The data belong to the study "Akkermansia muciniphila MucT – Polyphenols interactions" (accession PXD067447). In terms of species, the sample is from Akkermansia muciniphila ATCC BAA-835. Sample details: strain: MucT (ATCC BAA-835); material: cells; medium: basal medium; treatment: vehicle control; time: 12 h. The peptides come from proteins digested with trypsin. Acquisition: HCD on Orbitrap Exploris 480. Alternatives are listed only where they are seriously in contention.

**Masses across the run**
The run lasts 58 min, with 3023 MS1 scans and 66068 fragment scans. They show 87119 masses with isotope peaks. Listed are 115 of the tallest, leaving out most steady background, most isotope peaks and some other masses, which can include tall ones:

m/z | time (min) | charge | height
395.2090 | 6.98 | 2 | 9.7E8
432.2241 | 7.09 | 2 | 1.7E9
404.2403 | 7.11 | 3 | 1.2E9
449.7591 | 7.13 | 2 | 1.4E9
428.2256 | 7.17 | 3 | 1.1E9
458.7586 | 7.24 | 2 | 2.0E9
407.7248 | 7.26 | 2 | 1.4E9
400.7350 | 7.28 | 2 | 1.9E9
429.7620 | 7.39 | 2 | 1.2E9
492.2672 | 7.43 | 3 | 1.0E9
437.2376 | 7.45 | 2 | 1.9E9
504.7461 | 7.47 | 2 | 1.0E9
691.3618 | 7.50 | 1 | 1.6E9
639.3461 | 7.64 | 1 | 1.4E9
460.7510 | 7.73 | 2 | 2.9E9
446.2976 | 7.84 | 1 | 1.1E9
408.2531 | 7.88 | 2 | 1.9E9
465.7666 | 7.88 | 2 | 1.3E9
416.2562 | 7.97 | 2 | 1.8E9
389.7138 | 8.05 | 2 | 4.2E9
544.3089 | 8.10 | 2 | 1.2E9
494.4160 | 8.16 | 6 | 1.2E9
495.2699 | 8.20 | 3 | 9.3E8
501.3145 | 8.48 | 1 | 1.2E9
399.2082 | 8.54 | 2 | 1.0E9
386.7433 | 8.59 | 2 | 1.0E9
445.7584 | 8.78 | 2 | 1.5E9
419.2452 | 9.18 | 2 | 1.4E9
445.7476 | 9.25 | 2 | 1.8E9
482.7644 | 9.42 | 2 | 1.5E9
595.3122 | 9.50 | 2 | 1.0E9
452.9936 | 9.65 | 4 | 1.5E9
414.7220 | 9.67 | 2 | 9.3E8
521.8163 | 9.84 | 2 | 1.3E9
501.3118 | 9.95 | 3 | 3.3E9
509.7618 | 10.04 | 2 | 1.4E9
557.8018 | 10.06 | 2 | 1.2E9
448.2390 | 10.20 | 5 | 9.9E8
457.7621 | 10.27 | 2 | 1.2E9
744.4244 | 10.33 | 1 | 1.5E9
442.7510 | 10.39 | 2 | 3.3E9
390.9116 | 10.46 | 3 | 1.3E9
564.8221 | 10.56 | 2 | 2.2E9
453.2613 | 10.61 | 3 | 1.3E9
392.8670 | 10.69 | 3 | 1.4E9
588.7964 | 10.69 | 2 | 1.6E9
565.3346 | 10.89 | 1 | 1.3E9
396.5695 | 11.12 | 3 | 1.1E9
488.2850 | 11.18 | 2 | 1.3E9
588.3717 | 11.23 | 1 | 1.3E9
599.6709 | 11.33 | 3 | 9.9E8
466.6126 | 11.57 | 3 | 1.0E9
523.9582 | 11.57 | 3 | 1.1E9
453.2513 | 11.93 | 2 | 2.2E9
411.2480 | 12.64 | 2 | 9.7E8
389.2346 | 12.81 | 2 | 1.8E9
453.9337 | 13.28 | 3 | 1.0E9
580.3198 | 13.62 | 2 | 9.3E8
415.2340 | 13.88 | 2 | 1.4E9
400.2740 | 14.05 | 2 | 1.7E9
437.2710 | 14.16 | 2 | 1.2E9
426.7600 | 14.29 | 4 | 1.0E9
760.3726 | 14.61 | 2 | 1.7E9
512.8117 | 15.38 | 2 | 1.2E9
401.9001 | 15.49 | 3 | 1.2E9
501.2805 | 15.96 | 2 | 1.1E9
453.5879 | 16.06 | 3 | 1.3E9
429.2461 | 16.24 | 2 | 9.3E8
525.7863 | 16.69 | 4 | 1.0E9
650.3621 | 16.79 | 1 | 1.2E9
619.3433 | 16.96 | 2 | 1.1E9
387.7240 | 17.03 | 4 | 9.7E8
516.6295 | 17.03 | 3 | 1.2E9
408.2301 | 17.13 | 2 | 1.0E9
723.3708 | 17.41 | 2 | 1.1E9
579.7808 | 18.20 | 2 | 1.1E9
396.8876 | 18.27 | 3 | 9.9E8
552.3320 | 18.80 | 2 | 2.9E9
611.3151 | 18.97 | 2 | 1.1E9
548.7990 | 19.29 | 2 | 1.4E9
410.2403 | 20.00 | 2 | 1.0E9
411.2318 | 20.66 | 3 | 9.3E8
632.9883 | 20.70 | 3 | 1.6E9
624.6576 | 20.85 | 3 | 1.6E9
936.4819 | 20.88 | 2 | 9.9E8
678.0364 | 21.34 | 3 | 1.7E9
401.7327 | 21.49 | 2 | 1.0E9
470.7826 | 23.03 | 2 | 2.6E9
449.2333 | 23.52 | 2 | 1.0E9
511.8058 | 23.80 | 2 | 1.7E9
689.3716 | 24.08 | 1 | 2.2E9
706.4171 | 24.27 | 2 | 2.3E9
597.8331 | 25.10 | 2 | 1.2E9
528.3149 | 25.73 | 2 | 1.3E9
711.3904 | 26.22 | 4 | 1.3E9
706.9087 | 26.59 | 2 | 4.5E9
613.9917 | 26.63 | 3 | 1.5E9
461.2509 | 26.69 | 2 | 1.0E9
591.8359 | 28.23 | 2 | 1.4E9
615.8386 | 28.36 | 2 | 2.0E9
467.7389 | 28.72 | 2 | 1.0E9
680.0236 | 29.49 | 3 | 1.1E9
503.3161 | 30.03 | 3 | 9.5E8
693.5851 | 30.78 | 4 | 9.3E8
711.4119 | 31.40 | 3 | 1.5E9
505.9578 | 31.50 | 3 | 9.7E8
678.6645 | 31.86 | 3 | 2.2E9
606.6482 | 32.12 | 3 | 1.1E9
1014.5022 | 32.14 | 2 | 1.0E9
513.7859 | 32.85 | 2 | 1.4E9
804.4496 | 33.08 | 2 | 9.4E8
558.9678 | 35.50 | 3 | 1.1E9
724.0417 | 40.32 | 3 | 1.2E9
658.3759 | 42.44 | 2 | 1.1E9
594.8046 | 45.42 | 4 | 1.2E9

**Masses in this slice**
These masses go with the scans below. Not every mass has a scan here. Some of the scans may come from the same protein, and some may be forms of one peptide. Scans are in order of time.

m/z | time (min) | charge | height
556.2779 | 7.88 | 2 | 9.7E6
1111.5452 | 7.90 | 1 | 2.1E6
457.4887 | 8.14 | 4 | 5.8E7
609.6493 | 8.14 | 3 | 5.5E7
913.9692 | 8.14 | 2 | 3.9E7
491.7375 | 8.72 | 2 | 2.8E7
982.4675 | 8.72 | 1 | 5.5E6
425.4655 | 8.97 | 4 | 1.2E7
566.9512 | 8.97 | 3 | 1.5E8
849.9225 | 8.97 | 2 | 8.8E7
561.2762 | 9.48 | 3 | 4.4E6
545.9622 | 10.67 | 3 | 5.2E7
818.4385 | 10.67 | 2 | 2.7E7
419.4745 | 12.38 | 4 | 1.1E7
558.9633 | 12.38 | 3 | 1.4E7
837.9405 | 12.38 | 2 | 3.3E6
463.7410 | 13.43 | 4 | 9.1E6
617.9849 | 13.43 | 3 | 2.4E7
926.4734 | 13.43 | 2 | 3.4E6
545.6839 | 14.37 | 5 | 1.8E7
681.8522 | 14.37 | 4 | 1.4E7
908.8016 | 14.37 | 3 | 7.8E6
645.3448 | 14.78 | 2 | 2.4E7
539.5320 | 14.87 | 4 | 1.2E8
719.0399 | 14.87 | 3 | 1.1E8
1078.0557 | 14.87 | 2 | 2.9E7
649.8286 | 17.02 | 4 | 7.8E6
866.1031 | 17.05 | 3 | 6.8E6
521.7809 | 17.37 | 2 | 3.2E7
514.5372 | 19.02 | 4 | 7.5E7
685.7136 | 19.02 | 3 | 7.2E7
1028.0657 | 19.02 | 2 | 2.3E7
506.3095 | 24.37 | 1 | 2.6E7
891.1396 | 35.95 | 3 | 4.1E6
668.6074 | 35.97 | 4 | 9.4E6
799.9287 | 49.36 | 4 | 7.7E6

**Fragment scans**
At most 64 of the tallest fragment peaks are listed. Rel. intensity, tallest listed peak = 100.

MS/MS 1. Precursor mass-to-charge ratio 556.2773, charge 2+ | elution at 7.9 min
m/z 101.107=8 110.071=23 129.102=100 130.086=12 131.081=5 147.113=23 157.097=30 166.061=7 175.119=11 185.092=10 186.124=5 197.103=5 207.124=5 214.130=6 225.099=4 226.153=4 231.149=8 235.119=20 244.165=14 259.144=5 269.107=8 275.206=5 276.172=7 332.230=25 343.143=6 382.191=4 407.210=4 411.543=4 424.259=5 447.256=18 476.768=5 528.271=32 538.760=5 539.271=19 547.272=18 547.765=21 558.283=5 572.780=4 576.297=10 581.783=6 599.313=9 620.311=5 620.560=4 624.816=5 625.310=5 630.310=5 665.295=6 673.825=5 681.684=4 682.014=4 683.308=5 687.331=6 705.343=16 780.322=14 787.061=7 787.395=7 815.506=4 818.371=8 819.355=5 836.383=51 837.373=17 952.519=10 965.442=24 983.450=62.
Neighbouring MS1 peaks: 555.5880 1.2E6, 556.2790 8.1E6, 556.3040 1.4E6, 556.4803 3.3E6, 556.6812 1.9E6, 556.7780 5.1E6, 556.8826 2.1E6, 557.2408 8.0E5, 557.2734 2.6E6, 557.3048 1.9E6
Best match: KFMEEN[+0.9840]GKK 99%
From: Peptidyl-prolyl cis-trans isomerase (Amuc_1282, B2URM2)
Explained peaks: 147.113 [y1] | 275.206 [y2] | 332.230 [y3] | 447.256 [y4] | 576.297 [y5] | 705.343 [y6] | 836.383 [y7] | 983.450 [y8] | 276.172 [b2] | 407.210 [b3] | 665.295 [b5] | 780.322 [b6] | 965.442 [b8] | 129.102 [y1-18] | 130.086 [y1-17] | 558.283 [y5-18] | 687.331 [y6-18] | 818.371 [y7-18] | 819.355 [y7-17] | 259.144 [b2-17] | 101.107 [a1] | 547.272 [parent-18^2] | 547.765 [parent-17^2] | 186.124 [int. GK]

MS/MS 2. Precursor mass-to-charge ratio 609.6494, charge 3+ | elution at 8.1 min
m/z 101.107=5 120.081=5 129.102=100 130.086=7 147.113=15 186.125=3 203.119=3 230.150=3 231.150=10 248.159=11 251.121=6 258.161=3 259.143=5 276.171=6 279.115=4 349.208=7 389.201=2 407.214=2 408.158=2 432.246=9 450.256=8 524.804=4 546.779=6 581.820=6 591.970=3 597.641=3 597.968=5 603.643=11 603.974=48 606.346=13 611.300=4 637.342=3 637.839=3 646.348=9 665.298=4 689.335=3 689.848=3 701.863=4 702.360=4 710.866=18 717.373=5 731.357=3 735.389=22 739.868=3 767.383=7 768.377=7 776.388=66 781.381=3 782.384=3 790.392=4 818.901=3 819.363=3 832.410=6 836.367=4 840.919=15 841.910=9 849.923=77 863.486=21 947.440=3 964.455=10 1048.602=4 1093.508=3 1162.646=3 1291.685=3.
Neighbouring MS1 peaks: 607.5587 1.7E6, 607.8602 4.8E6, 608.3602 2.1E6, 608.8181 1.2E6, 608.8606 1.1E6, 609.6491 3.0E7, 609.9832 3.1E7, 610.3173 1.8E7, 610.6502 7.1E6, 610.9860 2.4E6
Relative to scan 1, this peptide measures about 715.39 Da heavier. The peaks in common include that scan's b2, b3, b5 and y1. Shifted by that mass: scan 1's y4 to 1162.646 (y11 here), y5 to 1291.685 (y12 here).
Best match: KFMEENGKKEGVTTTK 99%
From: Peptidyl-prolyl cis-trans isomerase (Amuc_1282, B2URM2)
Explained peaks: 147.113 [y1] | 248.159 [y2] | 349.208 [y3] | 450.256 [y4] | 606.346 [y6] | 735.389 [y7] | 863.486 [y8] | 432.246 [y8^2] | 1048.602 [y10] | 524.804 [y10^2] | 1162.646 [y11] | 581.820 [y11^2] | 1291.685 [y12] | 646.348 [y12^2] | 710.866 [y13^2] | 776.388 [y14^2] | 849.923 [y15^2] | 276.171 [b2] | 407.214 [b3] | 665.298 [b5] | 836.367 [b7] | 964.455 [b8] | 546.779 [b9^2] | 611.300 [b10^2] | 739.868 [b13^2] | 790.392 [b14^2] | 840.919 [b15^2] | 129.102 [y1-18] | 130.086 [y1-17] | 230.150 [y2-18] | 717.373 [y7-18] | 637.342 [y12-18^2] | 637.839 [y12-17^2] | 701.863 [y13-18^2] | 702.360 [y13-17^2] | 767.383 [y14-18^2] | 258.161 [b2-18] | 259.143 [b2-17] | 389.201 [b3-18] | 731.357 [b13-17^2] | 781.381 [b14-18^2] | 832.410 [b15-17^2] | 101.107 [a1] | 603.643 [parent-18^3] | 603.974 [parent-17^3] | 186.125 [int. GK] | 251.121 [int. FM-28] | 279.115 [int. FM] | 408.158 [int. FME] | 120.081 [Imm-F]

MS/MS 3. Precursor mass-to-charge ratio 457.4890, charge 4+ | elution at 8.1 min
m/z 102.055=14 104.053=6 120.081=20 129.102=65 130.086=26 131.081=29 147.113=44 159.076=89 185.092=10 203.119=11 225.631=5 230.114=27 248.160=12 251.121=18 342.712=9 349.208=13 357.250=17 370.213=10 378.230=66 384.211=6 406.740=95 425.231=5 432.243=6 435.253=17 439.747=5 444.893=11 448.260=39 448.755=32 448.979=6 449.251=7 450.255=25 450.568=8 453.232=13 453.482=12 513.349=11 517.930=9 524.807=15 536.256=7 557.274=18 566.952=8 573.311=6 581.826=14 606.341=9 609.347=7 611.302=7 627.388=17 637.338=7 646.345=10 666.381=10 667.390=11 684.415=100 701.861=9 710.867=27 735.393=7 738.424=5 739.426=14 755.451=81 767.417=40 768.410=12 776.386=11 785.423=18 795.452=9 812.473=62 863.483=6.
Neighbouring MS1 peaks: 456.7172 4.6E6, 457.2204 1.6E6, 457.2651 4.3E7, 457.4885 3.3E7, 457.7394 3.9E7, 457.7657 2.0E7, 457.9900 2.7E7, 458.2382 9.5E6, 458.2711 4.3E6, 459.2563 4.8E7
The same neutral mass as scan 2, at another charge and at about the same time. Recurring here: scan 2's y7, y8, y8^2, y10^2, y11^2, y12^2, y13^2 and y14^2.
Best match: KFMEENGKKEGVTTTK 99%
From: Peptidyl-prolyl cis-trans isomerase (Amuc_1282, B2URM2)
Explained peaks: 147.113 [y1] | 248.160 [y2] | 349.208 [y3] | 450.255 [y4] | 225.631 [y4^2] | 606.341 [y6] | 735.393 [y7] | 863.483 [y8] | 432.243 [y8^2] | 524.807 [y10^2] | 581.826 [y11^2] | 646.345 [y12^2] | 710.867 [y13^2] | 776.386 [y14^2] | 517.930 [y14^3] | 566.952 [y15^3] | 536.256 [b4] | 611.302 [b10^2] | 129.102 [y1-18] | 130.086 [y1-17] | 573.311 [y11-17^2] | 637.338 [y12-18^2] | 701.861 [y13-18^2] | 453.232 [parent-17^4] | 102.055 [Imm-E] | 104.053 [Imm-M] | 120.081 [Imm-F] | 453.482 [parent-17^4 13C]

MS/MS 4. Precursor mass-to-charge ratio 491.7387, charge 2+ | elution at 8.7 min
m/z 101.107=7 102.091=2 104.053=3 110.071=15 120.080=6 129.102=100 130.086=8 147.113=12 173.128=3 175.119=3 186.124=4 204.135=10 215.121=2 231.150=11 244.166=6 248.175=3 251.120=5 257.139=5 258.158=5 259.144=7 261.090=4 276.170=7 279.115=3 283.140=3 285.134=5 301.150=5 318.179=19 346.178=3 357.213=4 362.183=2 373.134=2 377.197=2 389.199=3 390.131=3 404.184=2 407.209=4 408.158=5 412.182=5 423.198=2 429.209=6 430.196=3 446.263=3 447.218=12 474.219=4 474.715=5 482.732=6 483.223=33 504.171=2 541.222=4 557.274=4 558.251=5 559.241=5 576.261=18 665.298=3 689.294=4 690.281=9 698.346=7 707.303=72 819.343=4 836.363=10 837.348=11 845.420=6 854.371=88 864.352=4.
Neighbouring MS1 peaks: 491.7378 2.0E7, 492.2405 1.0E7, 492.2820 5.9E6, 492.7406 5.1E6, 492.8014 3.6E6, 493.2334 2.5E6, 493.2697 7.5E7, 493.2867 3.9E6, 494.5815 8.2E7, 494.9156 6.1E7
Compared with scan 2, this peptide measures about 844.46 Da lighter. Recurring here: that scan's b2, b3, b5, b7 and y1. Moved by the same mass: scan 2's y10 to 204.135 (y2 here), y11 to 318.179 (y3 here), y12 to 447.218 (y4 here).
Best match: KFMEENGK 99%
From: Peptidyl-prolyl cis-trans isomerase (Amuc_1282, B2URM2)
Explained peaks: 147.113 [y1] | 204.135 [y2] | 318.179 [y3] | 447.218 [y4] | 576.261 [y5] | 707.303 [y6] | 854.371 [y7] | 276.170 [b2] | 407.209 [b3] | 665.298 [b5] | 836.363 [b7] | 129.102 [y1-18] | 130.086 [y1-17] | 186.124 [y2-18] | 301.150 [y3-17] | 429.209 [y4-18] | 430.196 [y4-17] | 558.251 [y5-18] | 559.241 [y5-17] | 689.294 [y6-18] | 690.281 [y6-17] | 837.348 [y7-17] | 258.158 [b2-18] | 259.144 [b2-17] | 389.199 [b3-18] | 819.343 [b7-17] | 101.107 [a1] | 248.175 [a2] | 482.732 [parent-18^2] | 483.223 [parent-17^2] | 251.120 [int. FM-28] | 261.090 [int. ME] | 279.115 [int. FM] | 373.134 [int. EEN] | 390.131 [int. MEE] | 408.158 [int. FME] | 104.053 [Imm-M] | 120.080 [Imm-F]

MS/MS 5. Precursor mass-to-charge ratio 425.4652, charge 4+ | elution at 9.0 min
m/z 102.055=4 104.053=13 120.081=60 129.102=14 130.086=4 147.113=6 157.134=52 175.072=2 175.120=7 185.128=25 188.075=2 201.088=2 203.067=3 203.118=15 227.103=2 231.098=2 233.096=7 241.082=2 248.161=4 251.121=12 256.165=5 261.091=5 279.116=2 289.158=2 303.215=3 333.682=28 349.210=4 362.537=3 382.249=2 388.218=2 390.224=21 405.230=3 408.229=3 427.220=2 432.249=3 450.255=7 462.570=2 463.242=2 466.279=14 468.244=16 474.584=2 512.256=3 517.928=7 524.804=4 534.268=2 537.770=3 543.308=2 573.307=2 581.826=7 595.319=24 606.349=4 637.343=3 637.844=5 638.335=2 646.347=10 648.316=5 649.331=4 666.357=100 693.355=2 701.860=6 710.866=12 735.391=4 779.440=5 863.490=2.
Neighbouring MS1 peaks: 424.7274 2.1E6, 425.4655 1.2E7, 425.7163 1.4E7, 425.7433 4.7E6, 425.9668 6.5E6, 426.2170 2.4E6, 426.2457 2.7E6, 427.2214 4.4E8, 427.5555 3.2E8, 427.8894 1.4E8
Against scan 2, this peptide measures about 128.09 Da lighter. Recurring here: that scan's y6, y7, y8, y8^2, y10^2, y11^2, y12^2 and y13^2. Moved by the same mass: scan 2's b3 to 279.116 (b2 here).
Best match: FMEENGKKEGVTTTK 99%
From: Peptidyl-prolyl cis-trans isomerase (Amuc_1282, B2URM2)
Explained peaks: 147.113 [y1] | 248.161 [y2] | 349.210 [y3] | 450.255 [y4] | 606.349 [y6] | 735.391 [y7] | 863.490 [y8] | 432.249 [y8^2] | 524.804 [y10^2] | 581.826 [y11^2] | 388.218 [y11^3] | 646.347 [y12^2] | 710.866 [y13^2] | 517.928 [y14^3] | 279.116 [b2] | 129.102 [y1-18] | 130.086 [y1-17] | 573.307 [y11-17^2] | 637.343 [y12-18^2] | 701.860 [y13-18^2] | 251.121 [a2] | 102.055 [Imm-E] | 104.053 [Imm-M] | 120.081 [Imm-F]
Apparently also in the isolation window: ALAEYKR (2+, m/z 425.74): 175.120 [y1] | 185.128 [b2] | 256.165 [b3] | 303.215 [y2] | 466.279 [y3] | 595.319 [y4] | 666.357 [y5] | 779.440 [y6]

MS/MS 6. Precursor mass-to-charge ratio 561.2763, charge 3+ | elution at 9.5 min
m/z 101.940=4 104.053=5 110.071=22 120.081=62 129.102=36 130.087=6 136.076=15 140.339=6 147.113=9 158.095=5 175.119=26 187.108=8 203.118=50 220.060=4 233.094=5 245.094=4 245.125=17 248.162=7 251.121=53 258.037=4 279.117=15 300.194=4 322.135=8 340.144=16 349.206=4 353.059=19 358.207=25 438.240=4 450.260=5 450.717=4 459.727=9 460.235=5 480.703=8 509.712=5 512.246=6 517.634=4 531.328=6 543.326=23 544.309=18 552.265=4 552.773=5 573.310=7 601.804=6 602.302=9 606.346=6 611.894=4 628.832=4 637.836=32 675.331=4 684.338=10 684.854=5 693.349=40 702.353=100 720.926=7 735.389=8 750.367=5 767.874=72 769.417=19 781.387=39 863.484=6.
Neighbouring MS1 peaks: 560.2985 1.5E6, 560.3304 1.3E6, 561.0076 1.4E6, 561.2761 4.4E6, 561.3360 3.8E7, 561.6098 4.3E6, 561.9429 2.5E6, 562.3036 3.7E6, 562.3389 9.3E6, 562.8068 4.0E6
Against scan 5, this peptide measures about 17.02 Da lighter. Shared peaks include that scan's b2, y1, y2, y3, y4, y6, y7 and y8. Shifted by that mass, divided by the ion's charge: that scan's y11^2 to 573.310, y12^2 to 637.836, y13^2 to 702.353.
Best match: FMEEN[-17.0265]GKKEGVTTTK 70%; something unlisted 30%
From: Peptidyl-prolyl cis-trans isomerase (Amuc_1282, B2URM2), if the peptide is right
Explained peaks: 147.113 [y1] | 248.162 [y2] | 349.206 [y3] | 450.260 [y4] | 606.346 [y6] | 735.389 [y7] | 863.484 [y8] | 573.310 [y11^2] | 637.836 [y12^2] | 702.353 [y13^2] | 767.874 [y14^2] | 279.117 [b2] | 129.102 [y1-18] | 130.087 [y1-17] | 628.832 [y12-18^2] | 693.349 [y13-18^2] | 251.121 [a2] | 104.053 [Imm-M] | 120.081 [Imm-F]

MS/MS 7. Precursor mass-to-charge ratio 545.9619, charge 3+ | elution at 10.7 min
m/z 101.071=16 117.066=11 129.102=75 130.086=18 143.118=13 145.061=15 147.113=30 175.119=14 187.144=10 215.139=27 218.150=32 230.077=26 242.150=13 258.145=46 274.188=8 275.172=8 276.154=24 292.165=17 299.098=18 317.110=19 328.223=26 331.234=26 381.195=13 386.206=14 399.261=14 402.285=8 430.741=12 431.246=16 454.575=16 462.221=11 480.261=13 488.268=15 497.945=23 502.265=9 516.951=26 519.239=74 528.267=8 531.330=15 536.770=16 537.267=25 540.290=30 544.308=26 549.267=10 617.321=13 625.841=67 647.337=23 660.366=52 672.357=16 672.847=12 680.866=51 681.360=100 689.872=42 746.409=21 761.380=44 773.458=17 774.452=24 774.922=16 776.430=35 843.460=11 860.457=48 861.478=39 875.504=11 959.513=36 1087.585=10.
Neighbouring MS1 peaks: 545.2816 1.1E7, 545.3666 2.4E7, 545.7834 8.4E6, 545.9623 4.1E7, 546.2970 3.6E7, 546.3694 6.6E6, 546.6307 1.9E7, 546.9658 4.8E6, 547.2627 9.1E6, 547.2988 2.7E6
Best match: SGLQYKVVNKGGEEK 99%
From: Peptidyl-prolyl cis-trans isomerase (Amuc_1282, B2URM2)
Explained peaks: 147.113 [y1] | 276.154 [y2] | 462.221 [y4] | 519.239 [y5] | 647.337 [y6] | 761.380 [y7] | 381.195 [y7^2] | 860.457 [y8] | 959.513 [y9] | 480.261 [y9^2] | 544.308 [y10^2] | 625.841 [y11^2] | 689.872 [y12^2] | 746.409 [y13^2] | 497.945 [y13^3] | 774.922 [y14^2] | 516.951 [y14^3] | 145.061 [b2] | 258.145 [b3] | 386.206 [b4] | 549.267 [b5] | 776.430 [b7] | 875.504 [b8] | 680.866 [b13^2] | 129.102 [y1-18] | 130.086 [y1-17] | 617.321 [y11-17^2] | 681.360 [y12-17^2] | 672.357 [b13-17^2] | 117.066 [a2] | 540.290 [parent-17^3] | 242.150 [int. LQ] | 292.165 [int. YK] | 101.071 [Imm-Q]

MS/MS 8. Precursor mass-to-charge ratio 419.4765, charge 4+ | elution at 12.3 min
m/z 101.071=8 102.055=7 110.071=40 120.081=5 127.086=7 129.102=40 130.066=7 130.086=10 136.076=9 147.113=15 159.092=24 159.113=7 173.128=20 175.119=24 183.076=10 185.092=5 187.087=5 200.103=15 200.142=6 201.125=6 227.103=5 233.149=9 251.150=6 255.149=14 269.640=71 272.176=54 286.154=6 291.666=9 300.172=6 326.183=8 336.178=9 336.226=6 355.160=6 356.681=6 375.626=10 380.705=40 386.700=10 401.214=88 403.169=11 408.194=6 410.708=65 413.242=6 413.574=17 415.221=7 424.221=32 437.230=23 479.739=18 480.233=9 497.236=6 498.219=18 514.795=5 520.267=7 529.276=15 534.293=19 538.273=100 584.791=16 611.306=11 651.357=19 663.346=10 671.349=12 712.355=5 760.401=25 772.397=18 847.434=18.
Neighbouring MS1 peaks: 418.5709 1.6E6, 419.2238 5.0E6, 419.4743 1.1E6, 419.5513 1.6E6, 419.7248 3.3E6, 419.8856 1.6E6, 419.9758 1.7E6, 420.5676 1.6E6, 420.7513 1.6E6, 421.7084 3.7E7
Best match: QEKEITVSPEQMKK 90%
From: Peptidyl-prolyl cis-trans isomerase (Amuc_1282, B2URM2)
Explained peaks: 147.113 [y1] | 663.346 [y5] | 760.401 [y6] | 380.705 [y6^2] | 847.434 [y7] | 424.221 [y7^2] | 129.102 [y1-18] | 130.086 [y1-17] | 185.092 [b3-17^2] | 497.236 [b4-18] | 498.219 [b4-17] | 611.306 [b5-17] | 712.355 [b6-17] | 356.681 [b6-17^2] | 101.071 [a1] | 415.221 [parent-17^4] | 102.055 [Imm-E]

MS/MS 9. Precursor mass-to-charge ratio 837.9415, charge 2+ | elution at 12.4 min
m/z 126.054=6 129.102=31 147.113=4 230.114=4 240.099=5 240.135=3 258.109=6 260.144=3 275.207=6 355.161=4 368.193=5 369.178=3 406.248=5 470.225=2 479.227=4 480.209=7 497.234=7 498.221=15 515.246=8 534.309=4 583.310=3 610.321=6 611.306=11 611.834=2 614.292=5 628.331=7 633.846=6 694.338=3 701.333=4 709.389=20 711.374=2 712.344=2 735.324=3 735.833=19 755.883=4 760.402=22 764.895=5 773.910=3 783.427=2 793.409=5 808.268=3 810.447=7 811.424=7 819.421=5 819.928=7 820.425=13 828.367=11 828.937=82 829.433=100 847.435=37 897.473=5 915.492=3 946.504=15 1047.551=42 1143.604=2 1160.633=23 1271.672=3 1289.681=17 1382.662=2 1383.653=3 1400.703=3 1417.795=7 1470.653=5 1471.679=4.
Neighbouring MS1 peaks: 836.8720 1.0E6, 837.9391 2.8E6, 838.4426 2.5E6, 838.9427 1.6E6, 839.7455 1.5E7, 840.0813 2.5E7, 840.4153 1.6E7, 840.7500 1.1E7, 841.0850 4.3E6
The same neutral mass as scan 8, in a different charge state and at about the same time. Shared peaks include scan 8's y1, y6 and y7.
Best match: QEKEITVSPEQMKK 99%
From: Peptidyl-prolyl cis-trans isomerase (Amuc_1282, B2URM2)
Explained peaks: 147.113 [y1] | 275.207 [y2] | 406.248 [y3] | 534.309 [y4] | 760.402 [y6] | 847.435 [y7] | 946.504 [y8] | 1047.551 [y9] | 1160.633 [y10] | 1289.681 [y11] | 709.389 [y12^2] | 773.910 [y13^2] | 258.109 [b2] | 515.246 [b4] | 628.331 [b5] | 764.895 [b13^2] | 129.102 [y1-18] | 1143.604 [y10-17] | 1271.672 [y11-18] | 240.099 [b2-18] | 368.193 [b3-18] | 369.178 [b3-17] | 497.234 [b4-18] | 498.221 [b4-17] | 610.321 [b5-18] | 611.306 [b5-17] | 711.374 [b6-18] | 712.344 [b6-17] | 810.447 [b7-18] | 811.424 [b7-17] | 897.473 [b8-18] | 1382.662 [b12-18] | 1383.653 [b12-17] | 755.883 [b13-18^2] | 230.114 [a2] | 828.937 [parent-18^2] | 829.433 [parent-17^2] | 260.144 [int. MK] | 355.161 [int. PEQ]

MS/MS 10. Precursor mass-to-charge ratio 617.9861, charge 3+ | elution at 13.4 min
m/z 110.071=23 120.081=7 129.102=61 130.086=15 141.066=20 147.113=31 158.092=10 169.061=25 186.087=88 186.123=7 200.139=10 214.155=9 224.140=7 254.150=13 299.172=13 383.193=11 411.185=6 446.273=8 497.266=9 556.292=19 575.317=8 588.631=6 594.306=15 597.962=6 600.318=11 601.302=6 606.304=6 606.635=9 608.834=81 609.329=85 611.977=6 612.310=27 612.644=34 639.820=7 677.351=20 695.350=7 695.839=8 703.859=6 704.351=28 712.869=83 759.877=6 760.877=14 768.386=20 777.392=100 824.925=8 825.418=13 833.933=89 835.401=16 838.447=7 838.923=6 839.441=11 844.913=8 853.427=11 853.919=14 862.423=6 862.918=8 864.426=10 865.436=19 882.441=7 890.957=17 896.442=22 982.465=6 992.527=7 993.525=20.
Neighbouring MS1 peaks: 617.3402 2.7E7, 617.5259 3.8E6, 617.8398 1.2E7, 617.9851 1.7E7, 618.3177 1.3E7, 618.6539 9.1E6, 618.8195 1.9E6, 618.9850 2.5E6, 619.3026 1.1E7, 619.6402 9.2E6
Best match: ANLEASRKFMEENGKK 99%
From: Peptidyl-prolyl cis-trans isomerase (Amuc_1282, B2URM2)
Explained peaks: 147.113 [y1] | 446.273 [y4] | 575.317 [y5] | 704.351 [y6] | 835.401 [y7] | 982.465 [y8] | 677.351 [y11^2] | 712.869 [y12^2] | 777.392 [y13^2] | 833.933 [y14^2] | 556.292 [y14^3] | 890.957 [y15^2] | 594.306 [y15^3] | 186.087 [b2] | 299.172 [b3] | 853.427 [b15^2] | 129.102 [y1-18] | 130.086 [y1-17] | 703.859 [y12-18^2] | 768.386 [y13-18^2] | 824.925 [y14-18^2] | 825.418 [y14-17^2] | 882.441 [y15-17^2] | 169.061 [b2-17] | 411.185 [b4-17] | 844.913 [b15-17^2] | 158.092 [a2] | 611.977 [parent-18^3] | 612.310 [parent-17^3] | 186.123 [int. GK] | 120.081 [Imm-F] | 612.644 [parent-17^3 13C]

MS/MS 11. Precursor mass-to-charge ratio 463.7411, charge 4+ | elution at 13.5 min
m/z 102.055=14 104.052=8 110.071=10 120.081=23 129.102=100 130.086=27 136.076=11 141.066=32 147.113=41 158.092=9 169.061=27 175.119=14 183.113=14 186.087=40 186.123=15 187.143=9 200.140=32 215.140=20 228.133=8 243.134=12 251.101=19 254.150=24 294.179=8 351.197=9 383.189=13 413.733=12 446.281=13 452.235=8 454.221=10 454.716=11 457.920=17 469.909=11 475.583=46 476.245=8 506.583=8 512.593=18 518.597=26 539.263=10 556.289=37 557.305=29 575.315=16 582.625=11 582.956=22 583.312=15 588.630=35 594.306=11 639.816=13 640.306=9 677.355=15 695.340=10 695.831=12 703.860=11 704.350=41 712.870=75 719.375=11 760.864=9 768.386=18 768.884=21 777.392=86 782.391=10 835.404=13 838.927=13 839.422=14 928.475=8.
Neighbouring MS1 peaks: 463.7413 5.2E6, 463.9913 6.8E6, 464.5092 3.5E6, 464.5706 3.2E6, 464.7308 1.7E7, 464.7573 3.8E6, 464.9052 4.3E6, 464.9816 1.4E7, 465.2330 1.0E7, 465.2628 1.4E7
Same neutral mass as scan 10, in a different charge state and at about the same time. The peaks in common include scan 10's y1, y5, y7, y11^2, y12^2, y13^2, y14^3 and y15^3.
Best match: ANLEASRKFMEENGKK 99%
From: Peptidyl-prolyl cis-trans isomerase (Amuc_1282, B2URM2)
Explained peaks: 147.113 [y1] | 575.315 [y5] | 835.404 [y7] | 677.355 [y11^2] | 712.870 [y12^2] | 475.583 [y12^3] | 777.392 [y13^2] | 518.597 [y13^3] | 556.289 [y14^3] | 594.306 [y15^3] | 186.087 [b2] | 760.864 [b13^2] | 129.102 [y1-18] | 130.086 [y1-17] | 557.305 [y5-18] | 703.860 [y12-18^2] | 768.386 [y13-18^2] | 768.884 [y13-17^2] | 169.061 [b2-17] | 158.092 [a2] | 186.123 [int. GK] | 200.140 [int. NL-28] | 215.140 [int. LE-28] | 228.133 [int. NL] | 243.134 [int. LE] | 102.055 [Imm-E] | 104.052 [Imm-M] | 120.081 [Imm-F]

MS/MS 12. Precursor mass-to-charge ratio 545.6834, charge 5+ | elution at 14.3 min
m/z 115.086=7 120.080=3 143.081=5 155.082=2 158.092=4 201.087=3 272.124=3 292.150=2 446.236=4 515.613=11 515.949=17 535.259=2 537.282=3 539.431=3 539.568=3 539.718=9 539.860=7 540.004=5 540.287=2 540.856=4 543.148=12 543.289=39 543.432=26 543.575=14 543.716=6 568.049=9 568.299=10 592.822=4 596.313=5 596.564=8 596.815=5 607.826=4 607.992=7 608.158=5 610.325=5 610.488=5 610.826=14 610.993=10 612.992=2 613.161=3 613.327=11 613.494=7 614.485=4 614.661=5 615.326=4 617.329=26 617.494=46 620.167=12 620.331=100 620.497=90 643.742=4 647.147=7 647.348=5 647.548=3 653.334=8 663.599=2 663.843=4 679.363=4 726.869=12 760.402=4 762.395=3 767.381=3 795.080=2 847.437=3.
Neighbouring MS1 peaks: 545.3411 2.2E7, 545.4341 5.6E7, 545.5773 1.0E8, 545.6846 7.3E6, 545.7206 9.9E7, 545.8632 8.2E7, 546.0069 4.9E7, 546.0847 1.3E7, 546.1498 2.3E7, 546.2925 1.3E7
Best match: AAEAPAADQPKQEKEITVSPEQMKK 60%; something unlisted 40%
From: Peptidyl-prolyl cis-trans isomerase (Amuc_1282, B2URM2), if the peptide is right
Explained peaks: 760.402 [y6] | 847.437 [y7] | 762.395 [y20^3] | 143.081 [b2] | 272.124 [b3] | 115.086 [a2]

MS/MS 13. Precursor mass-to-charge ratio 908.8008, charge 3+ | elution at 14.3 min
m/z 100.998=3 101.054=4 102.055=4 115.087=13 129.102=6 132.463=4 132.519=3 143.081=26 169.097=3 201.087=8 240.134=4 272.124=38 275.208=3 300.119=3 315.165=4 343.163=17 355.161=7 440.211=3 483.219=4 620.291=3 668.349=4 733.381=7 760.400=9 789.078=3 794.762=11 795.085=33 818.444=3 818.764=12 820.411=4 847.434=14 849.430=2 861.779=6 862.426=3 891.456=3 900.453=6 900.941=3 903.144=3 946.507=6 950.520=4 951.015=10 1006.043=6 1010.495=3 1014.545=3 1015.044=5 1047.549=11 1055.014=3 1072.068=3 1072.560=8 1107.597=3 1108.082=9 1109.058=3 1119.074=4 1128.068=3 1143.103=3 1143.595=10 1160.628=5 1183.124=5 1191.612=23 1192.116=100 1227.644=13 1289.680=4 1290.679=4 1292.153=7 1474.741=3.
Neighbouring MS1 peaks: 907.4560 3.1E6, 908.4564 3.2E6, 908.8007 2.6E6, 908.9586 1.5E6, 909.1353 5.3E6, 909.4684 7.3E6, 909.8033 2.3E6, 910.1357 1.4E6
Relative to scan 9, this peptide measures about 1049.51 Da heavier. Shared peaks include that scan's y2, y6, y7, y8, y9, y10 and y11.
Best match: AAEAPAADQPKQEKEITVSPEQMKK 99%
From: Peptidyl-prolyl cis-trans isomerase (Amuc_1282, B2URM2)
Explained peaks: 275.208 [y2] | 760.400 [y6] | 847.434 [y7] | 946.507 [y8] | 1047.549 [y9] | 1160.628 [y10] | 1289.680 [y11] | 950.520 [y16^2] | 1014.545 [y17^2] | 1072.068 [y18^2] | 1107.597 [y19^2] | 1143.103 [y20^2] | 1191.612 [y21^2] | 143.081 [b2] | 272.124 [b3] | 343.163 [b4] | 440.211 [b5] | 129.102 [y1-18] | 1143.595 [y10-17] | 1006.043 [y17-17^2] | 1183.124 [y21-17^2] | 115.087 [a2] | 315.165 [a4] | 240.134 [int. APA] | 355.161 [int. PEQ] | 483.219 [int. PAADQ] | 102.055 [Imm-E] | 951.015 [y16^2 13C] | 1015.044 [y17^2 13C] | 1290.679 [y11 13C]

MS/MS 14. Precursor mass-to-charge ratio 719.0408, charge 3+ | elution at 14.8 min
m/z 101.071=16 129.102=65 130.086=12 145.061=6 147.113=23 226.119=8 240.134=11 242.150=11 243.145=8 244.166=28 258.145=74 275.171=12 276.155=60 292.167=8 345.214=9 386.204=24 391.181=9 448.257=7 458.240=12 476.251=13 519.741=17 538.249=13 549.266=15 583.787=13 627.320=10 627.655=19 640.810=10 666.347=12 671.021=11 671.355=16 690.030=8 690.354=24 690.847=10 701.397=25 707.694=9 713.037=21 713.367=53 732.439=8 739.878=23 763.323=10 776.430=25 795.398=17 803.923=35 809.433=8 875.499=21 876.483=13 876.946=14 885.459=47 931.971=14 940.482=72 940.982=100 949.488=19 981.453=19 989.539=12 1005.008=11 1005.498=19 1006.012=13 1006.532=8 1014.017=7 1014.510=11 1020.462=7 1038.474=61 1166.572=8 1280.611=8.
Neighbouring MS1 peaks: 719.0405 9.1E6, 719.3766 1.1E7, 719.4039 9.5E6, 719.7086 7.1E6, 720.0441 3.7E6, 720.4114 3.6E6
Compared with scan 7, the neutral mass is about 519.24 Da heavier. Recurring here: scan 7's b2, b3, b4, b5, b7, b8, y1 and y2. Moved by the same mass, divided by the ion's charge: scan 7's b13^2 to 940.482 (b17^2 here), y4 to 981.453 (y8 here), y5 to 1038.474 (y9 here), y6 to 1166.572 (y10 here), y7 to 1280.611 (y11 here).
Best match: SGLQYKVVNKGGEEKFDEK 99%
From: Peptidyl-prolyl cis-trans isomerase (Amuc_1282, B2URM2)
Explained peaks: 147.113 [y1] | 276.155 [y2] | 391.181 [y3] | 538.249 [y4] | 666.347 [y5] | 981.453 [y8] | 1038.474 [y9] | 519.741 [y9^2] | 1166.572 [y10] | 583.787 [y10^2] | 1280.611 [y11] | 640.810 [y11^2] | 739.878 [y13^2] | 803.923 [y14^2] | 885.459 [y15^2] | 949.488 [y16^2] | 671.021 [y17^3] | 690.030 [y18^3] | 145.061 [b2] | 258.145 [b3] | 386.204 [b4] | 549.266 [b5] | 776.430 [b7] | 875.499 [b8] | 989.539 [b9] | 809.433 [b15^2] | 940.482 [b17^2] | 1005.008 [b18^2] | 129.102 [y1-18] | 130.086 [y1-17] | 1020.462 [y9-18] | 876.946 [y15-17^2] | 940.982 [y16-17^2] | 240.134 [b3-18] | 931.971 [b17-17^2] | 713.037 [parent-18^3] | 713.367 [parent-17^3] | 242.150 [int. LQ] | 243.145 [int. NK] | 292.167 [int. YK] | 101.071 [Imm-Q] | 671.355 [y17^3 13C]

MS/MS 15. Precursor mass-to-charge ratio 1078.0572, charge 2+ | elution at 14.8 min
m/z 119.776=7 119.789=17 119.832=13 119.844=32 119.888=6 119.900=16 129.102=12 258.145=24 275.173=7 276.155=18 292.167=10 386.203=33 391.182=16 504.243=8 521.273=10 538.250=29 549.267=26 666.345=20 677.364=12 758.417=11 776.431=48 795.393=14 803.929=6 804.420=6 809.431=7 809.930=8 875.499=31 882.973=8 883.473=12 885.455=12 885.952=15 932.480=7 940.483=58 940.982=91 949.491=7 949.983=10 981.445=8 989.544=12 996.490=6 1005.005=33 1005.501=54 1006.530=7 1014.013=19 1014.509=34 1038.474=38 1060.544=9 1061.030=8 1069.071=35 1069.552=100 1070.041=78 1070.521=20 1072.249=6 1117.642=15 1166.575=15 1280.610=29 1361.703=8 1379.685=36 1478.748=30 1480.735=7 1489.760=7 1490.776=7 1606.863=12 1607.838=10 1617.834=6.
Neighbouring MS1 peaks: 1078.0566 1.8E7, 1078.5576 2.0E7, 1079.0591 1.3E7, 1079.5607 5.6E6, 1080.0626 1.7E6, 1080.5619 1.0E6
The same neutral mass as scan 14, at another charge and at about the same time. Shared peaks include that scan's y5, y8, y9, y10, y11, y14^2, y15^2 and y16^2.
Best match: SGLQYKVVNKGGEEKFDEK 99%
From: Peptidyl-prolyl cis-trans isomerase (Amuc_1282, B2URM2)
Explained peaks: 276.155 [y2] | 391.182 [y3] | 538.250 [y4] | 666.345 [y5] | 795.393 [y6] | 981.445 [y8] | 1038.474 [y9] | 1166.575 [y10] | 1280.610 [y11] | 1379.685 [y12] | 1478.748 [y13] | 1606.863 [y14] | 803.929 [y14^2] | 885.455 [y15^2] | 949.491 [y16^2] | 258.145 [b3] | 386.203 [b4] | 549.267 [b5] | 677.364 [b6] | 776.431 [b7] | 875.499 [b8] | 989.544 [b9] | 1117.642 [b10] | 1489.760 [b14] | 1617.834 [b15] | 809.431 [b15^2] | 882.973 [b16^2] | 940.483 [b17^2] | 1005.005 [b18^2] | 129.102 [y1-18] | 940.982 [y16-17^2] | 758.417 [b7-18] | 996.490 [b18-17^2] | 521.273 [a5] | 1069.552 [parent-17^2] | 292.167 [int. YK] | 809.930 [b15^2 13C] | 883.473 [b16^2 13C] | 885.952 [y15^2 13C] | 1005.501 [b18^2 13C] | 1490.776 [b14 13C]

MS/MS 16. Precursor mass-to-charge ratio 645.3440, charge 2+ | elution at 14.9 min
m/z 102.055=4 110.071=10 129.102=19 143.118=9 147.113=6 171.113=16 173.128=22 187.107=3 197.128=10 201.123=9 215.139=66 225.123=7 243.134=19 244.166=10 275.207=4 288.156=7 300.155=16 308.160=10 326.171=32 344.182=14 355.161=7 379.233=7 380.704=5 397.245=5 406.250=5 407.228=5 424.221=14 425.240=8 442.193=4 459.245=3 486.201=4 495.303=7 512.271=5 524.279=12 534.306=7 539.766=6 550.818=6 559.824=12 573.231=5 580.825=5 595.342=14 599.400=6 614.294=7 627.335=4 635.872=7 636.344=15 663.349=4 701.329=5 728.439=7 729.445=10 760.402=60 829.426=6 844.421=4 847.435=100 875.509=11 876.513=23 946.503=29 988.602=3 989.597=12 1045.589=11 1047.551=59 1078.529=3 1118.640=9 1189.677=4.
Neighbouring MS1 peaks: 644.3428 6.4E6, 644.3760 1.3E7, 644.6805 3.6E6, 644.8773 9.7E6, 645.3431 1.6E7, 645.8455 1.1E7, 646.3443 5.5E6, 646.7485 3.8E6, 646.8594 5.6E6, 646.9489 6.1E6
Relative to scan 9, this peptide measures about 385.19 Da lighter. Shared peaks include scan 9's y1, y2, y3, y4, y6, y7, y8 and y9. Shifted by that mass: scan 9's b5 to 243.134 (b2 here).
Best match: EITVSPEQMKK 99%
From: Peptidyl-prolyl cis-trans isomerase (Amuc_1282, B2URM2)
Explained peaks: 147.113 [y1] | 275.207 [y2] | 406.250 [y3] | 534.306 [y4] | 663.349 [y5] | 760.402 [y6] | 380.704 [y6^2] | 847.435 [y7] | 424.221 [y7^2] | 946.503 [y8] | 1047.551 [y9] | 524.279 [y9^2] | 580.825 [y10^2] | 243.134 [b2] | 344.182 [b3] | 627.335 [b6] | 129.102 [y1-18] | 829.426 [y7-18] | 225.123 [b2-18] | 326.171 [b3-18] | 425.240 [b4-18] | 512.271 [b5-18] | 102.055 [a1] | 215.139 [a2] | 173.128 [int. TV-28] | 187.107 [int. VS] | 201.123 [int. TV] | 288.156 [int. TVS] | 355.161 [int. PEQ] | 442.193 [int. SPEQ] | 486.201 [int. PEQM] | 614.294 [int. PEQMK]
Apparently also in the isolation window: VAELFEARKPK (2+, m/z 644.38): 171.113 [b2] | 244.166 [y2] | 300.155 [b3] | 599.400 [y5] | 728.439 [y6] | 875.509 [y7]

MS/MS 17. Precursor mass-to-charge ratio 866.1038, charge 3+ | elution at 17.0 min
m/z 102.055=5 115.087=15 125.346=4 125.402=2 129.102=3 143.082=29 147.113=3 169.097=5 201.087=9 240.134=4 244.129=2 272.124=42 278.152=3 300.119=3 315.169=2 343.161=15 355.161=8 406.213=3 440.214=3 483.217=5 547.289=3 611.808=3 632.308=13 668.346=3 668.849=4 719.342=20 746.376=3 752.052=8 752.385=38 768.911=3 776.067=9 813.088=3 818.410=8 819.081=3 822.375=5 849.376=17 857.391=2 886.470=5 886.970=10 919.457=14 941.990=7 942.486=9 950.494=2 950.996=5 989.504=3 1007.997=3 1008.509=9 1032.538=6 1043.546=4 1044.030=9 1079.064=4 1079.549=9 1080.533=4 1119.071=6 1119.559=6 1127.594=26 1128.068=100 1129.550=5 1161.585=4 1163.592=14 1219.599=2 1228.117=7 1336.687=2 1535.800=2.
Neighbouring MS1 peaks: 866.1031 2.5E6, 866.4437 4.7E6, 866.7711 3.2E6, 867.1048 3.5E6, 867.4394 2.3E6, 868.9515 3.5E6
Against scan 13, this peptide measures about 128.09 Da lighter. Shared peaks include that scan's b2, b3, b4 and b5. Moved by the same mass: scan 13's y2 to 147.113 (y1 here), y6 to 632.308 (y5 here), y7 to 719.342 (y6 here), y8 to 818.410 (y7 here), y9 to 919.457 (y8 here).
Best match: AAEAPAADQPKQEKEITVSPEQMK 99%
From: Peptidyl-prolyl cis-trans isomerase (Amuc_1282, B2URM2)
Explained peaks: 147.113 [y1] | 278.152 [y2] | 406.213 [y3] | 632.308 [y5] | 719.342 [y6] | 818.410 [y7] | 919.457 [y8] | 1032.538 [y9] | 1161.585 [y10] | 886.470 [y15^2] | 950.494 [y16^2] | 143.082 [b2] | 272.124 [b3] | 343.161 [b4] | 440.214 [b5] | 129.102 [y1-18] | 941.990 [y16-17^2] | 1119.071 [y20-17^2] | 115.087 [a2] | 244.129 [a3] | 315.169 [a4] | 169.097 [int. AP] | 201.087 [int. AE] | 240.134 [int. APA] | 355.161 [int. PEQ] | 483.217 [int. PAADQ] | 102.055 [Imm-E] | 886.970 [y15^2 13C] | 942.486 [y16-17^2 13C]

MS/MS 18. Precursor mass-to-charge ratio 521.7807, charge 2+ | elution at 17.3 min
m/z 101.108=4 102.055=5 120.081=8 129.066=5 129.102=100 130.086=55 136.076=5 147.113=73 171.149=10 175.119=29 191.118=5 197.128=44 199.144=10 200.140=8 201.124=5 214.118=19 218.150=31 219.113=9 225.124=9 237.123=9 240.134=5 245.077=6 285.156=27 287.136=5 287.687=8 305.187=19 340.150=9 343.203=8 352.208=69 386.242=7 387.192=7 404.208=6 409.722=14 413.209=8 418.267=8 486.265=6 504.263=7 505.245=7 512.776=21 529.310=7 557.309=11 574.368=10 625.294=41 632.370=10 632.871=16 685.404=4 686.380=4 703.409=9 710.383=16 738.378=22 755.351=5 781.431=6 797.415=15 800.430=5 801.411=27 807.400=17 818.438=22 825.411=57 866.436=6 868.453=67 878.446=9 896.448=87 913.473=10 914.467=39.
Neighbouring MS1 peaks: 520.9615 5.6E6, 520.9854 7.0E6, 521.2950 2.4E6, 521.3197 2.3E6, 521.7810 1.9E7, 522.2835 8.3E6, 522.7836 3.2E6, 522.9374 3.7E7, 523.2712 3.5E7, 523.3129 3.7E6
Best match: [-17.0265]-QIDERISAK 99%
From: Peptidyl-prolyl cis-trans isomerase (Amuc_1282, B2URM2)
Explained peaks: 147.113 [y1] | 218.150 [y2] | 418.267 [y4] | 574.368 [y5] | 287.687 [y5^2] | 703.409 [y6] | 352.208 [y6^2] | 818.438 [y7] | 409.722 [y7^2] | 225.124 [b2] | 340.150 [b3] | 625.294 [b5] | 738.378 [b6] | 825.411 [b7] | 413.209 [b7^2] | 896.448 [b8] | 129.102 [y1-18] | 130.086 [y1-17] | 200.140 [y2-18] | 201.124 [y2-17] | 685.404 [y6-18] | 686.380 [y6-17] | 343.203 [y6-18^2] | 800.430 [y7-18] | 801.411 [y7-17] | 807.400 [b7-18] | 404.208 [b7-18^2] | 197.128 [a2] | 710.383 [a6] | 797.415 [a7] | 868.453 [a8] | 512.776 [parent-18^2] | 245.077 [int. DE] | 486.265 [int. ERIS] | 101.108 [Imm-K] | 102.055 [Imm-E]

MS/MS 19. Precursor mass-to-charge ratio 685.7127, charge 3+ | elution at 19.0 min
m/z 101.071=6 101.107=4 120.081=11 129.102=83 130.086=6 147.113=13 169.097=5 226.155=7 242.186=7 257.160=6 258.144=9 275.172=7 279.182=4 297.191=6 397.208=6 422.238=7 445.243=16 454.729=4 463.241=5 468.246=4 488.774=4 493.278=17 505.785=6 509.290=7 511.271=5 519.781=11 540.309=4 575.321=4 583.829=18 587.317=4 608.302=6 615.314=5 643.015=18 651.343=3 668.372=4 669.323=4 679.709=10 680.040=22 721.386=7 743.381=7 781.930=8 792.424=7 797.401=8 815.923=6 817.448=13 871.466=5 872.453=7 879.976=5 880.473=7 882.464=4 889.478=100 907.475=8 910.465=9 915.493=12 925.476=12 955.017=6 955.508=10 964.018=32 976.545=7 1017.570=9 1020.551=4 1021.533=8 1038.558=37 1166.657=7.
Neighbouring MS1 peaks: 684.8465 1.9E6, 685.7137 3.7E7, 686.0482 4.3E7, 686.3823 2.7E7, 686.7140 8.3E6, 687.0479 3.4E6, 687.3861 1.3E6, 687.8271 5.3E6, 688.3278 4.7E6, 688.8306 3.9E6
Best match: KPAKDQEQLKPALDAFQK 99%
From: Peptidyl-prolyl cis-trans isomerase (Amuc_1282, B2URM2)
Explained peaks: 147.113 [y1] | 275.172 [y2] | 422.238 [y3] | 493.278 [y4] | 608.302 [y5] | 721.386 [y6] | 792.424 [y7] | 889.478 [y8] | 445.243 [y8^2] | 1017.570 [y9] | 509.290 [y9^2] | 815.923 [y14^2] | 879.976 [y15^2] | 915.493 [y16^2] | 964.018 [y17^2] | 643.015 [y17^3] | 226.155 [b2] | 297.191 [b3] | 540.309 [b5] | 668.372 [b6] | 925.476 [b8] | 463.241 [b8^2] | 1038.558 [b9] | 519.781 [b9^2] | 1166.657 [b10] | 583.829 [b10^2] | 781.930 [b14^2] | 817.448 [b15^2] | 955.017 [b17^2] | 129.102 [y1-18] | 130.086 [y1-17] | 257.160 [y2-18] | 258.144 [y2-17] | 871.466 [y8-18] | 872.453 [y8-17] | 955.508 [y17-17^2] | 279.182 [b3-18] | 651.343 [b6-17] | 907.475 [b8-18] | 454.729 [b8-17^2] | 1020.551 [b9-18] | 1021.533 [b9-17] | 511.271 [b9-17^2] | 575.321 [b10-17^2] | 882.464 [b16-17^2] | 101.107 [a1] | 679.709 [parent-18^3] | 680.040 [parent-17^3] | 169.097 [int. PA] | 242.186 [int. LK] | 397.208 [int. PALD] | 468.246 [int. PALDA] | 615.314 [int. PALDAF] | 669.323 [int. PAKDQE] | 101.071 [Imm-Q] | 120.081 [Imm-F] | 880.473 [y15^2 13C]

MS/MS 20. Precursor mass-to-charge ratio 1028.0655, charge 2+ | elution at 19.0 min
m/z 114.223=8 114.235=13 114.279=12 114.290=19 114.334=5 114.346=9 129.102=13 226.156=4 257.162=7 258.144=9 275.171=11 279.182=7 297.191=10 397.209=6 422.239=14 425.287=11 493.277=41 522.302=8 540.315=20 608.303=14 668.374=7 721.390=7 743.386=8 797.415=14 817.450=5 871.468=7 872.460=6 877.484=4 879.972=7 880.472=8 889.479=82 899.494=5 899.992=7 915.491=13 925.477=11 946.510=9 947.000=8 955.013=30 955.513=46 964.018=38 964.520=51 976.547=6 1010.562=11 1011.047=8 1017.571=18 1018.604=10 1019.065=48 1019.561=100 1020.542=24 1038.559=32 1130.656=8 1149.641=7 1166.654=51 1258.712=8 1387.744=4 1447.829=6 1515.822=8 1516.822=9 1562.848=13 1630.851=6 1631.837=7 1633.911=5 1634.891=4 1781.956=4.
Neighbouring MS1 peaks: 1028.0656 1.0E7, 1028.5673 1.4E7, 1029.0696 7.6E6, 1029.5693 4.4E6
Same neutral mass as scan 19, at another charge and at about the same time. Recurring here: scan 19's y4, y5, y6, y8, y9, y15^2, y16^2 and y17^2.
Best match: KPAKDQEQLKPALDAFQK 99%
From: Peptidyl-prolyl cis-trans isomerase (Amuc_1282, B2URM2)
Explained peaks: 275.171 [y2] | 422.239 [y3] | 493.277 [y4] | 608.303 [y5] | 721.390 [y6] | 889.479 [y8] | 1017.571 [y9] | 1130.656 [y10] | 1258.712 [y11] | 1515.822 [y13] | 1630.851 [y14] | 879.972 [y15^2] | 915.491 [y16^2] | 964.018 [y17^2] | 226.156 [b2] | 297.191 [b3] | 425.287 [b4] | 540.315 [b5] | 668.374 [b6] | 797.415 [b7] | 925.477 [b8] | 1038.559 [b9] | 1166.654 [b10] | 1447.829 [b13] | 1562.848 [b14] | 817.450 [b15^2] | 955.013 [b17^2] | 129.102 [y1-18] | 257.162 [y2-18] | 258.144 [y2-17] | 871.468 [y8-18] | 872.460 [y8-17] | 955.513 [y17-17^2] | 279.182 [b3-18] | 522.302 [b5-18] | 1020.542 [b9-18] | 946.510 [b17-17^2] | 1010.562 [a9] | 1019.065 [parent-18^2] | 1019.561 [parent-17^2] | 397.209 [int. PALD] | 880.472 [y15^2 13C] | 964.520 [y17^2 13C] | 1516.822 [y13 13C]

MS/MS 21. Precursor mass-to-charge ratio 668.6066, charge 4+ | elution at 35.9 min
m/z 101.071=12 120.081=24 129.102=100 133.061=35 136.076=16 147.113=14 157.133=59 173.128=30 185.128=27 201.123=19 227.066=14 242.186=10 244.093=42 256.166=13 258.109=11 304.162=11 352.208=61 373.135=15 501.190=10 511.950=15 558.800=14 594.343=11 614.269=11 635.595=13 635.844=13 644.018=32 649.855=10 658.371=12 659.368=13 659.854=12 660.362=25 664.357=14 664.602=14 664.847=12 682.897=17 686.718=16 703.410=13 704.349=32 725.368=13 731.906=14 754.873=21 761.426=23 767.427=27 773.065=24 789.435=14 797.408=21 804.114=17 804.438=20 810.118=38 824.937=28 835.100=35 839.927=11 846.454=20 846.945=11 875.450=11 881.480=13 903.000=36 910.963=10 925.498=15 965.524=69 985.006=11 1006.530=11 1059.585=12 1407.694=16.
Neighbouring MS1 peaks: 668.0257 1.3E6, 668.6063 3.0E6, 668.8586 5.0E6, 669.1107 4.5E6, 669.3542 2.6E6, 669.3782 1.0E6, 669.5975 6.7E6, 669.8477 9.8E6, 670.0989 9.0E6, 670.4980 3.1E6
Relative to scan 18, this peptide measures about 1628.85 Da heavier. Shared peaks include that scan's y1, y6 and y6^2.
Best match: DQEQLKPALDAFQKQIDERISAK 99%
From: Peptidyl-prolyl cis-trans isomerase (Amuc_1282, B2URM2)
Explained peaks: 147.113 [y1] | 703.410 [y6] | 352.208 [y6^2] | 1059.585 [y9] | 594.343 [y10^2] | 658.371 [y11^2] | 731.906 [y12^2] | 767.427 [y13^2] | 511.950 [y13^3] | 824.937 [y14^2] | 881.480 [y15^2] | 965.524 [y17^2] | 644.018 [y17^3] | 686.718 [y18^3] | 810.118 [y21^3] | 244.093 [b2] | 373.135 [b3] | 501.190 [b4] | 985.006 [b17^2] | 129.102 [y1-18] | 201.123 [y2-17] | 649.855 [y11-17^2] | 227.066 [b2-17] | 1006.530 [b9-17] | 664.357 [parent-17^4] | 157.133 [int. AL-28] | 185.128 [int. AL] | 242.186 [int. LK] | 258.109 [int. QE] | 101.071 [Imm-Q] | 120.081 [Imm-F] | 664.602 [parent-17^4 13C] | 664.847 [parent-17^4 13C2]

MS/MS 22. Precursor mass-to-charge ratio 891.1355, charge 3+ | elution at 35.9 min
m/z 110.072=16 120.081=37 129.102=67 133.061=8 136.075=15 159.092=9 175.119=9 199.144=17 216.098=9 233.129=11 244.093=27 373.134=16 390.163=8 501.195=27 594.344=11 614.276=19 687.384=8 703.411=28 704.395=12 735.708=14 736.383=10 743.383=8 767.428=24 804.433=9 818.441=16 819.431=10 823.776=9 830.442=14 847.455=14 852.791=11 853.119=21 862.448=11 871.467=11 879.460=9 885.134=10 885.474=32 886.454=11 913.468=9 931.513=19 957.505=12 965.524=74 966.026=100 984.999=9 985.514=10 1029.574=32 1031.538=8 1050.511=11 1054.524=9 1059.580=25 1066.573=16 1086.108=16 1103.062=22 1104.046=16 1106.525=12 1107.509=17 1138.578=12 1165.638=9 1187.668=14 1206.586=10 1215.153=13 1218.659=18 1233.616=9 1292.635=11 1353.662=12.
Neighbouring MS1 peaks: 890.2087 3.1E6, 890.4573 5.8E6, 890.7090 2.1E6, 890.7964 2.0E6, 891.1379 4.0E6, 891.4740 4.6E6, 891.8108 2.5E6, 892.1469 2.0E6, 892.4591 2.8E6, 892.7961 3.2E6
Same neutral mass as scan 21, at another charge and at about the same time. Recurring here: that scan's b3, b4, b17^2, y6, y9, y10^2, y13^2 and y17^2.
Best match: DQEQLKPALDAFQKQIDERISAK 90%
From: Peptidyl-prolyl cis-trans isomerase (Amuc_1282, B2URM2)
Explained peaks: 703.411 [y6] | 818.441 [y7] | 931.513 [y8] | 1059.580 [y9] | 1187.668 [y10] | 594.344 [y10^2] | 767.428 [y13^2] | 965.524 [y17^2] | 1029.574 [y18^2] | 1086.108 [y19^2] | 244.093 [b2] | 373.134 [b3] | 501.195 [b4] | 614.276 [b5] | 1138.578 [b10] | 984.999 [b17^2] | 129.102 [y1-18] | 862.448 [b15-17^2] | 216.098 [a2] | 885.134 [parent-18^3] | 885.474 [parent-17^3] | 120.081 [Imm-F] | 966.026 [y17^2 13C]

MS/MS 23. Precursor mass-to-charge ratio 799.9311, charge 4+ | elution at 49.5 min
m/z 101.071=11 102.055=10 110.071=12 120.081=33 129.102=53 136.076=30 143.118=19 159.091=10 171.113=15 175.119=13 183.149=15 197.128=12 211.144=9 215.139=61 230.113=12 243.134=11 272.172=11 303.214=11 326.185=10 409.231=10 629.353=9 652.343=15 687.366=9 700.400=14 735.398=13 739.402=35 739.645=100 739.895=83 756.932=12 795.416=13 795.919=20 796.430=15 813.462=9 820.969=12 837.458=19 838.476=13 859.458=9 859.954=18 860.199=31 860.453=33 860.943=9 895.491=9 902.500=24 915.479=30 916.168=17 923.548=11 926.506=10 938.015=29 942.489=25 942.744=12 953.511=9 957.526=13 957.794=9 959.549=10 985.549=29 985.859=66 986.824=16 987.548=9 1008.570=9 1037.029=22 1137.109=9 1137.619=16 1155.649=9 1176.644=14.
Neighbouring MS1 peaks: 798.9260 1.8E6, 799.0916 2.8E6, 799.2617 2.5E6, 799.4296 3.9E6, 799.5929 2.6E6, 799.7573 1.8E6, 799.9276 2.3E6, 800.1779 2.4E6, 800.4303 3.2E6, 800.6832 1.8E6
Best match: no reliable match

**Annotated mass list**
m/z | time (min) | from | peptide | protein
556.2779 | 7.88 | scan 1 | KFMEEN[+0.9840]GKK | Peptidyl-prolyl cis-trans isomerase (B2URM2)
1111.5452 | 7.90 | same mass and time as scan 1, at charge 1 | KFMEEN[+0.9840]GKK | Peptidyl-prolyl cis-trans isomerase (B2URM2)
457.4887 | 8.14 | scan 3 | KFMEENGKKEGVTTTK | Peptidyl-prolyl cis-trans isomerase (B2URM2)
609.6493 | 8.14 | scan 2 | KFMEENGKKEGVTTTK | Peptidyl-prolyl cis-trans isomerase (B2URM2)
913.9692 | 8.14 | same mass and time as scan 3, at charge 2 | KFMEENGKKEGVTTTK | Peptidyl-prolyl cis-trans isomerase (B2URM2)
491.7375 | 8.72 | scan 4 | KFMEENGK | Peptidyl-prolyl cis-trans isomerase (B2URM2)
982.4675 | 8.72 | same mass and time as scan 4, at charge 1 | KFMEENGK | Peptidyl-prolyl cis-trans isomerase (B2URM2)
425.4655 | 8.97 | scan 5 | FMEENGKKEGVTTTK | Peptidyl-prolyl cis-trans isomerase (B2URM2)
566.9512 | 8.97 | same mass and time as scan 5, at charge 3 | FMEENGKKEGVTTTK | Peptidyl-prolyl cis-trans isomerase (B2URM2)
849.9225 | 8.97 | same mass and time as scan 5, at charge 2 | FMEENGKKEGVTTTK | Peptidyl-prolyl cis-trans isomerase (B2URM2)
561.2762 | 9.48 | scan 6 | FMEEN[-17.0265]GKKEGVTTTK (uncertain) | Peptidyl-prolyl cis-trans isomerase (B2URM2), if the peptide is right
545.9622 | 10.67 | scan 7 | SGLQYKVVNKGGEEK | Peptidyl-prolyl cis-trans isomerase (B2URM2)
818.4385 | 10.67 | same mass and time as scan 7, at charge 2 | SGLQYKVVNKGGEEK | Peptidyl-prolyl cis-trans isomerase (B2URM2)
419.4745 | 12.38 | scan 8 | QEKEITVSPEQMKK | Peptidyl-prolyl cis-trans isomerase (B2URM2)
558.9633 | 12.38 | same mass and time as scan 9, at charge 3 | QEKEITVSPEQMKK | Peptidyl-prolyl cis-trans isomerase (B2URM2)
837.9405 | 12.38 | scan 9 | QEKEITVSPEQMKK | Peptidyl-prolyl cis-trans isomerase (B2URM2)
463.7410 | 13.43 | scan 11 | ANLEASRKFMEENGKK | Peptidyl-prolyl cis-trans isomerase (B2URM2)
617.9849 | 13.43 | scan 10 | ANLEASRKFMEENGKK | Peptidyl-prolyl cis-trans isomerase (B2URM2)
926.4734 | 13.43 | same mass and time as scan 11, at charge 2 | ANLEASRKFMEENGKK | Peptidyl-prolyl cis-trans isomerase (B2URM2)
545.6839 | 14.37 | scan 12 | AAEAPAADQPKQEKEITVSPEQMKK (uncertain) | Peptidyl-prolyl cis-trans isomerase (B2URM2), if the peptide is right
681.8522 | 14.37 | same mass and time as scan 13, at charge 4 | AAEAPAADQPKQEKEITVSPEQMKK | Peptidyl-prolyl cis-trans isomerase (B2URM2)
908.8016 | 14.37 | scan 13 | AAEAPAADQPKQEKEITVSPEQMKK | Peptidyl-prolyl cis-trans isomerase (B2URM2)
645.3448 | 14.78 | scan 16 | EITVSPEQMKK | Peptidyl-prolyl cis-trans isomerase (B2URM2)
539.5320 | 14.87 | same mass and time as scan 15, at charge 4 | SGLQYKVVNKGGEEKFDEK | Peptidyl-prolyl cis-trans isomerase (B2URM2)
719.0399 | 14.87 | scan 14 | SGLQYKVVNKGGEEKFDEK | Peptidyl-prolyl cis-trans isomerase (B2URM2)
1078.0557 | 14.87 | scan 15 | SGLQYKVVNKGGEEKFDEK | Peptidyl-prolyl cis-trans isomerase (B2URM2)
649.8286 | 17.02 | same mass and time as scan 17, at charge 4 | AAEAPAADQPKQEKEITVSPEQMK | Peptidyl-prolyl cis-trans isomerase (B2URM2)
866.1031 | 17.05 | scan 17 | AAEAPAADQPKQEKEITVSPEQMK | Peptidyl-prolyl cis-trans isomerase (B2URM2)
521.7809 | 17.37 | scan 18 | [-17.0265]-QIDERISAK | Peptidyl-prolyl cis-trans isomerase (B2URM2)
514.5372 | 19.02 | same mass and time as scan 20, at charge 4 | KPAKDQEQLKPALDAFQK | Peptidyl-prolyl cis-trans isomerase (B2URM2)
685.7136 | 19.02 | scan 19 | KPAKDQEQLKPALDAFQK | Peptidyl-prolyl cis-trans isomerase (B2URM2)
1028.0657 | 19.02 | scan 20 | KPAKDQEQLKPALDAFQK | Peptidyl-prolyl cis-trans isomerase (B2URM2)
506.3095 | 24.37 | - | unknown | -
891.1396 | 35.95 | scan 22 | DQEQLKPALDAFQKQIDERISAK | Peptidyl-prolyl cis-trans isomerase (B2URM2)
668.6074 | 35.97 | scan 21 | DQEQLKPALDAFQKQIDERISAK | Peptidyl-prolyl cis-trans isomerase (B2URM2)
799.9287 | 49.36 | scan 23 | unknown | -

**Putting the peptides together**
- Scans 1, 2, 3, 4, 5, 7, 8, 9, 10, 11, 13, 14, 15, 16, 17, 18, 19, 20, 21 and 22: 14 peptides of Peptidyl-prolyl cis-trans isomerase (Amuc_1282, B2URM2). These scans cover residues 26-50, 91-117 and 120-161 of its 277 residues. Scans 6 and 12 may belong here too.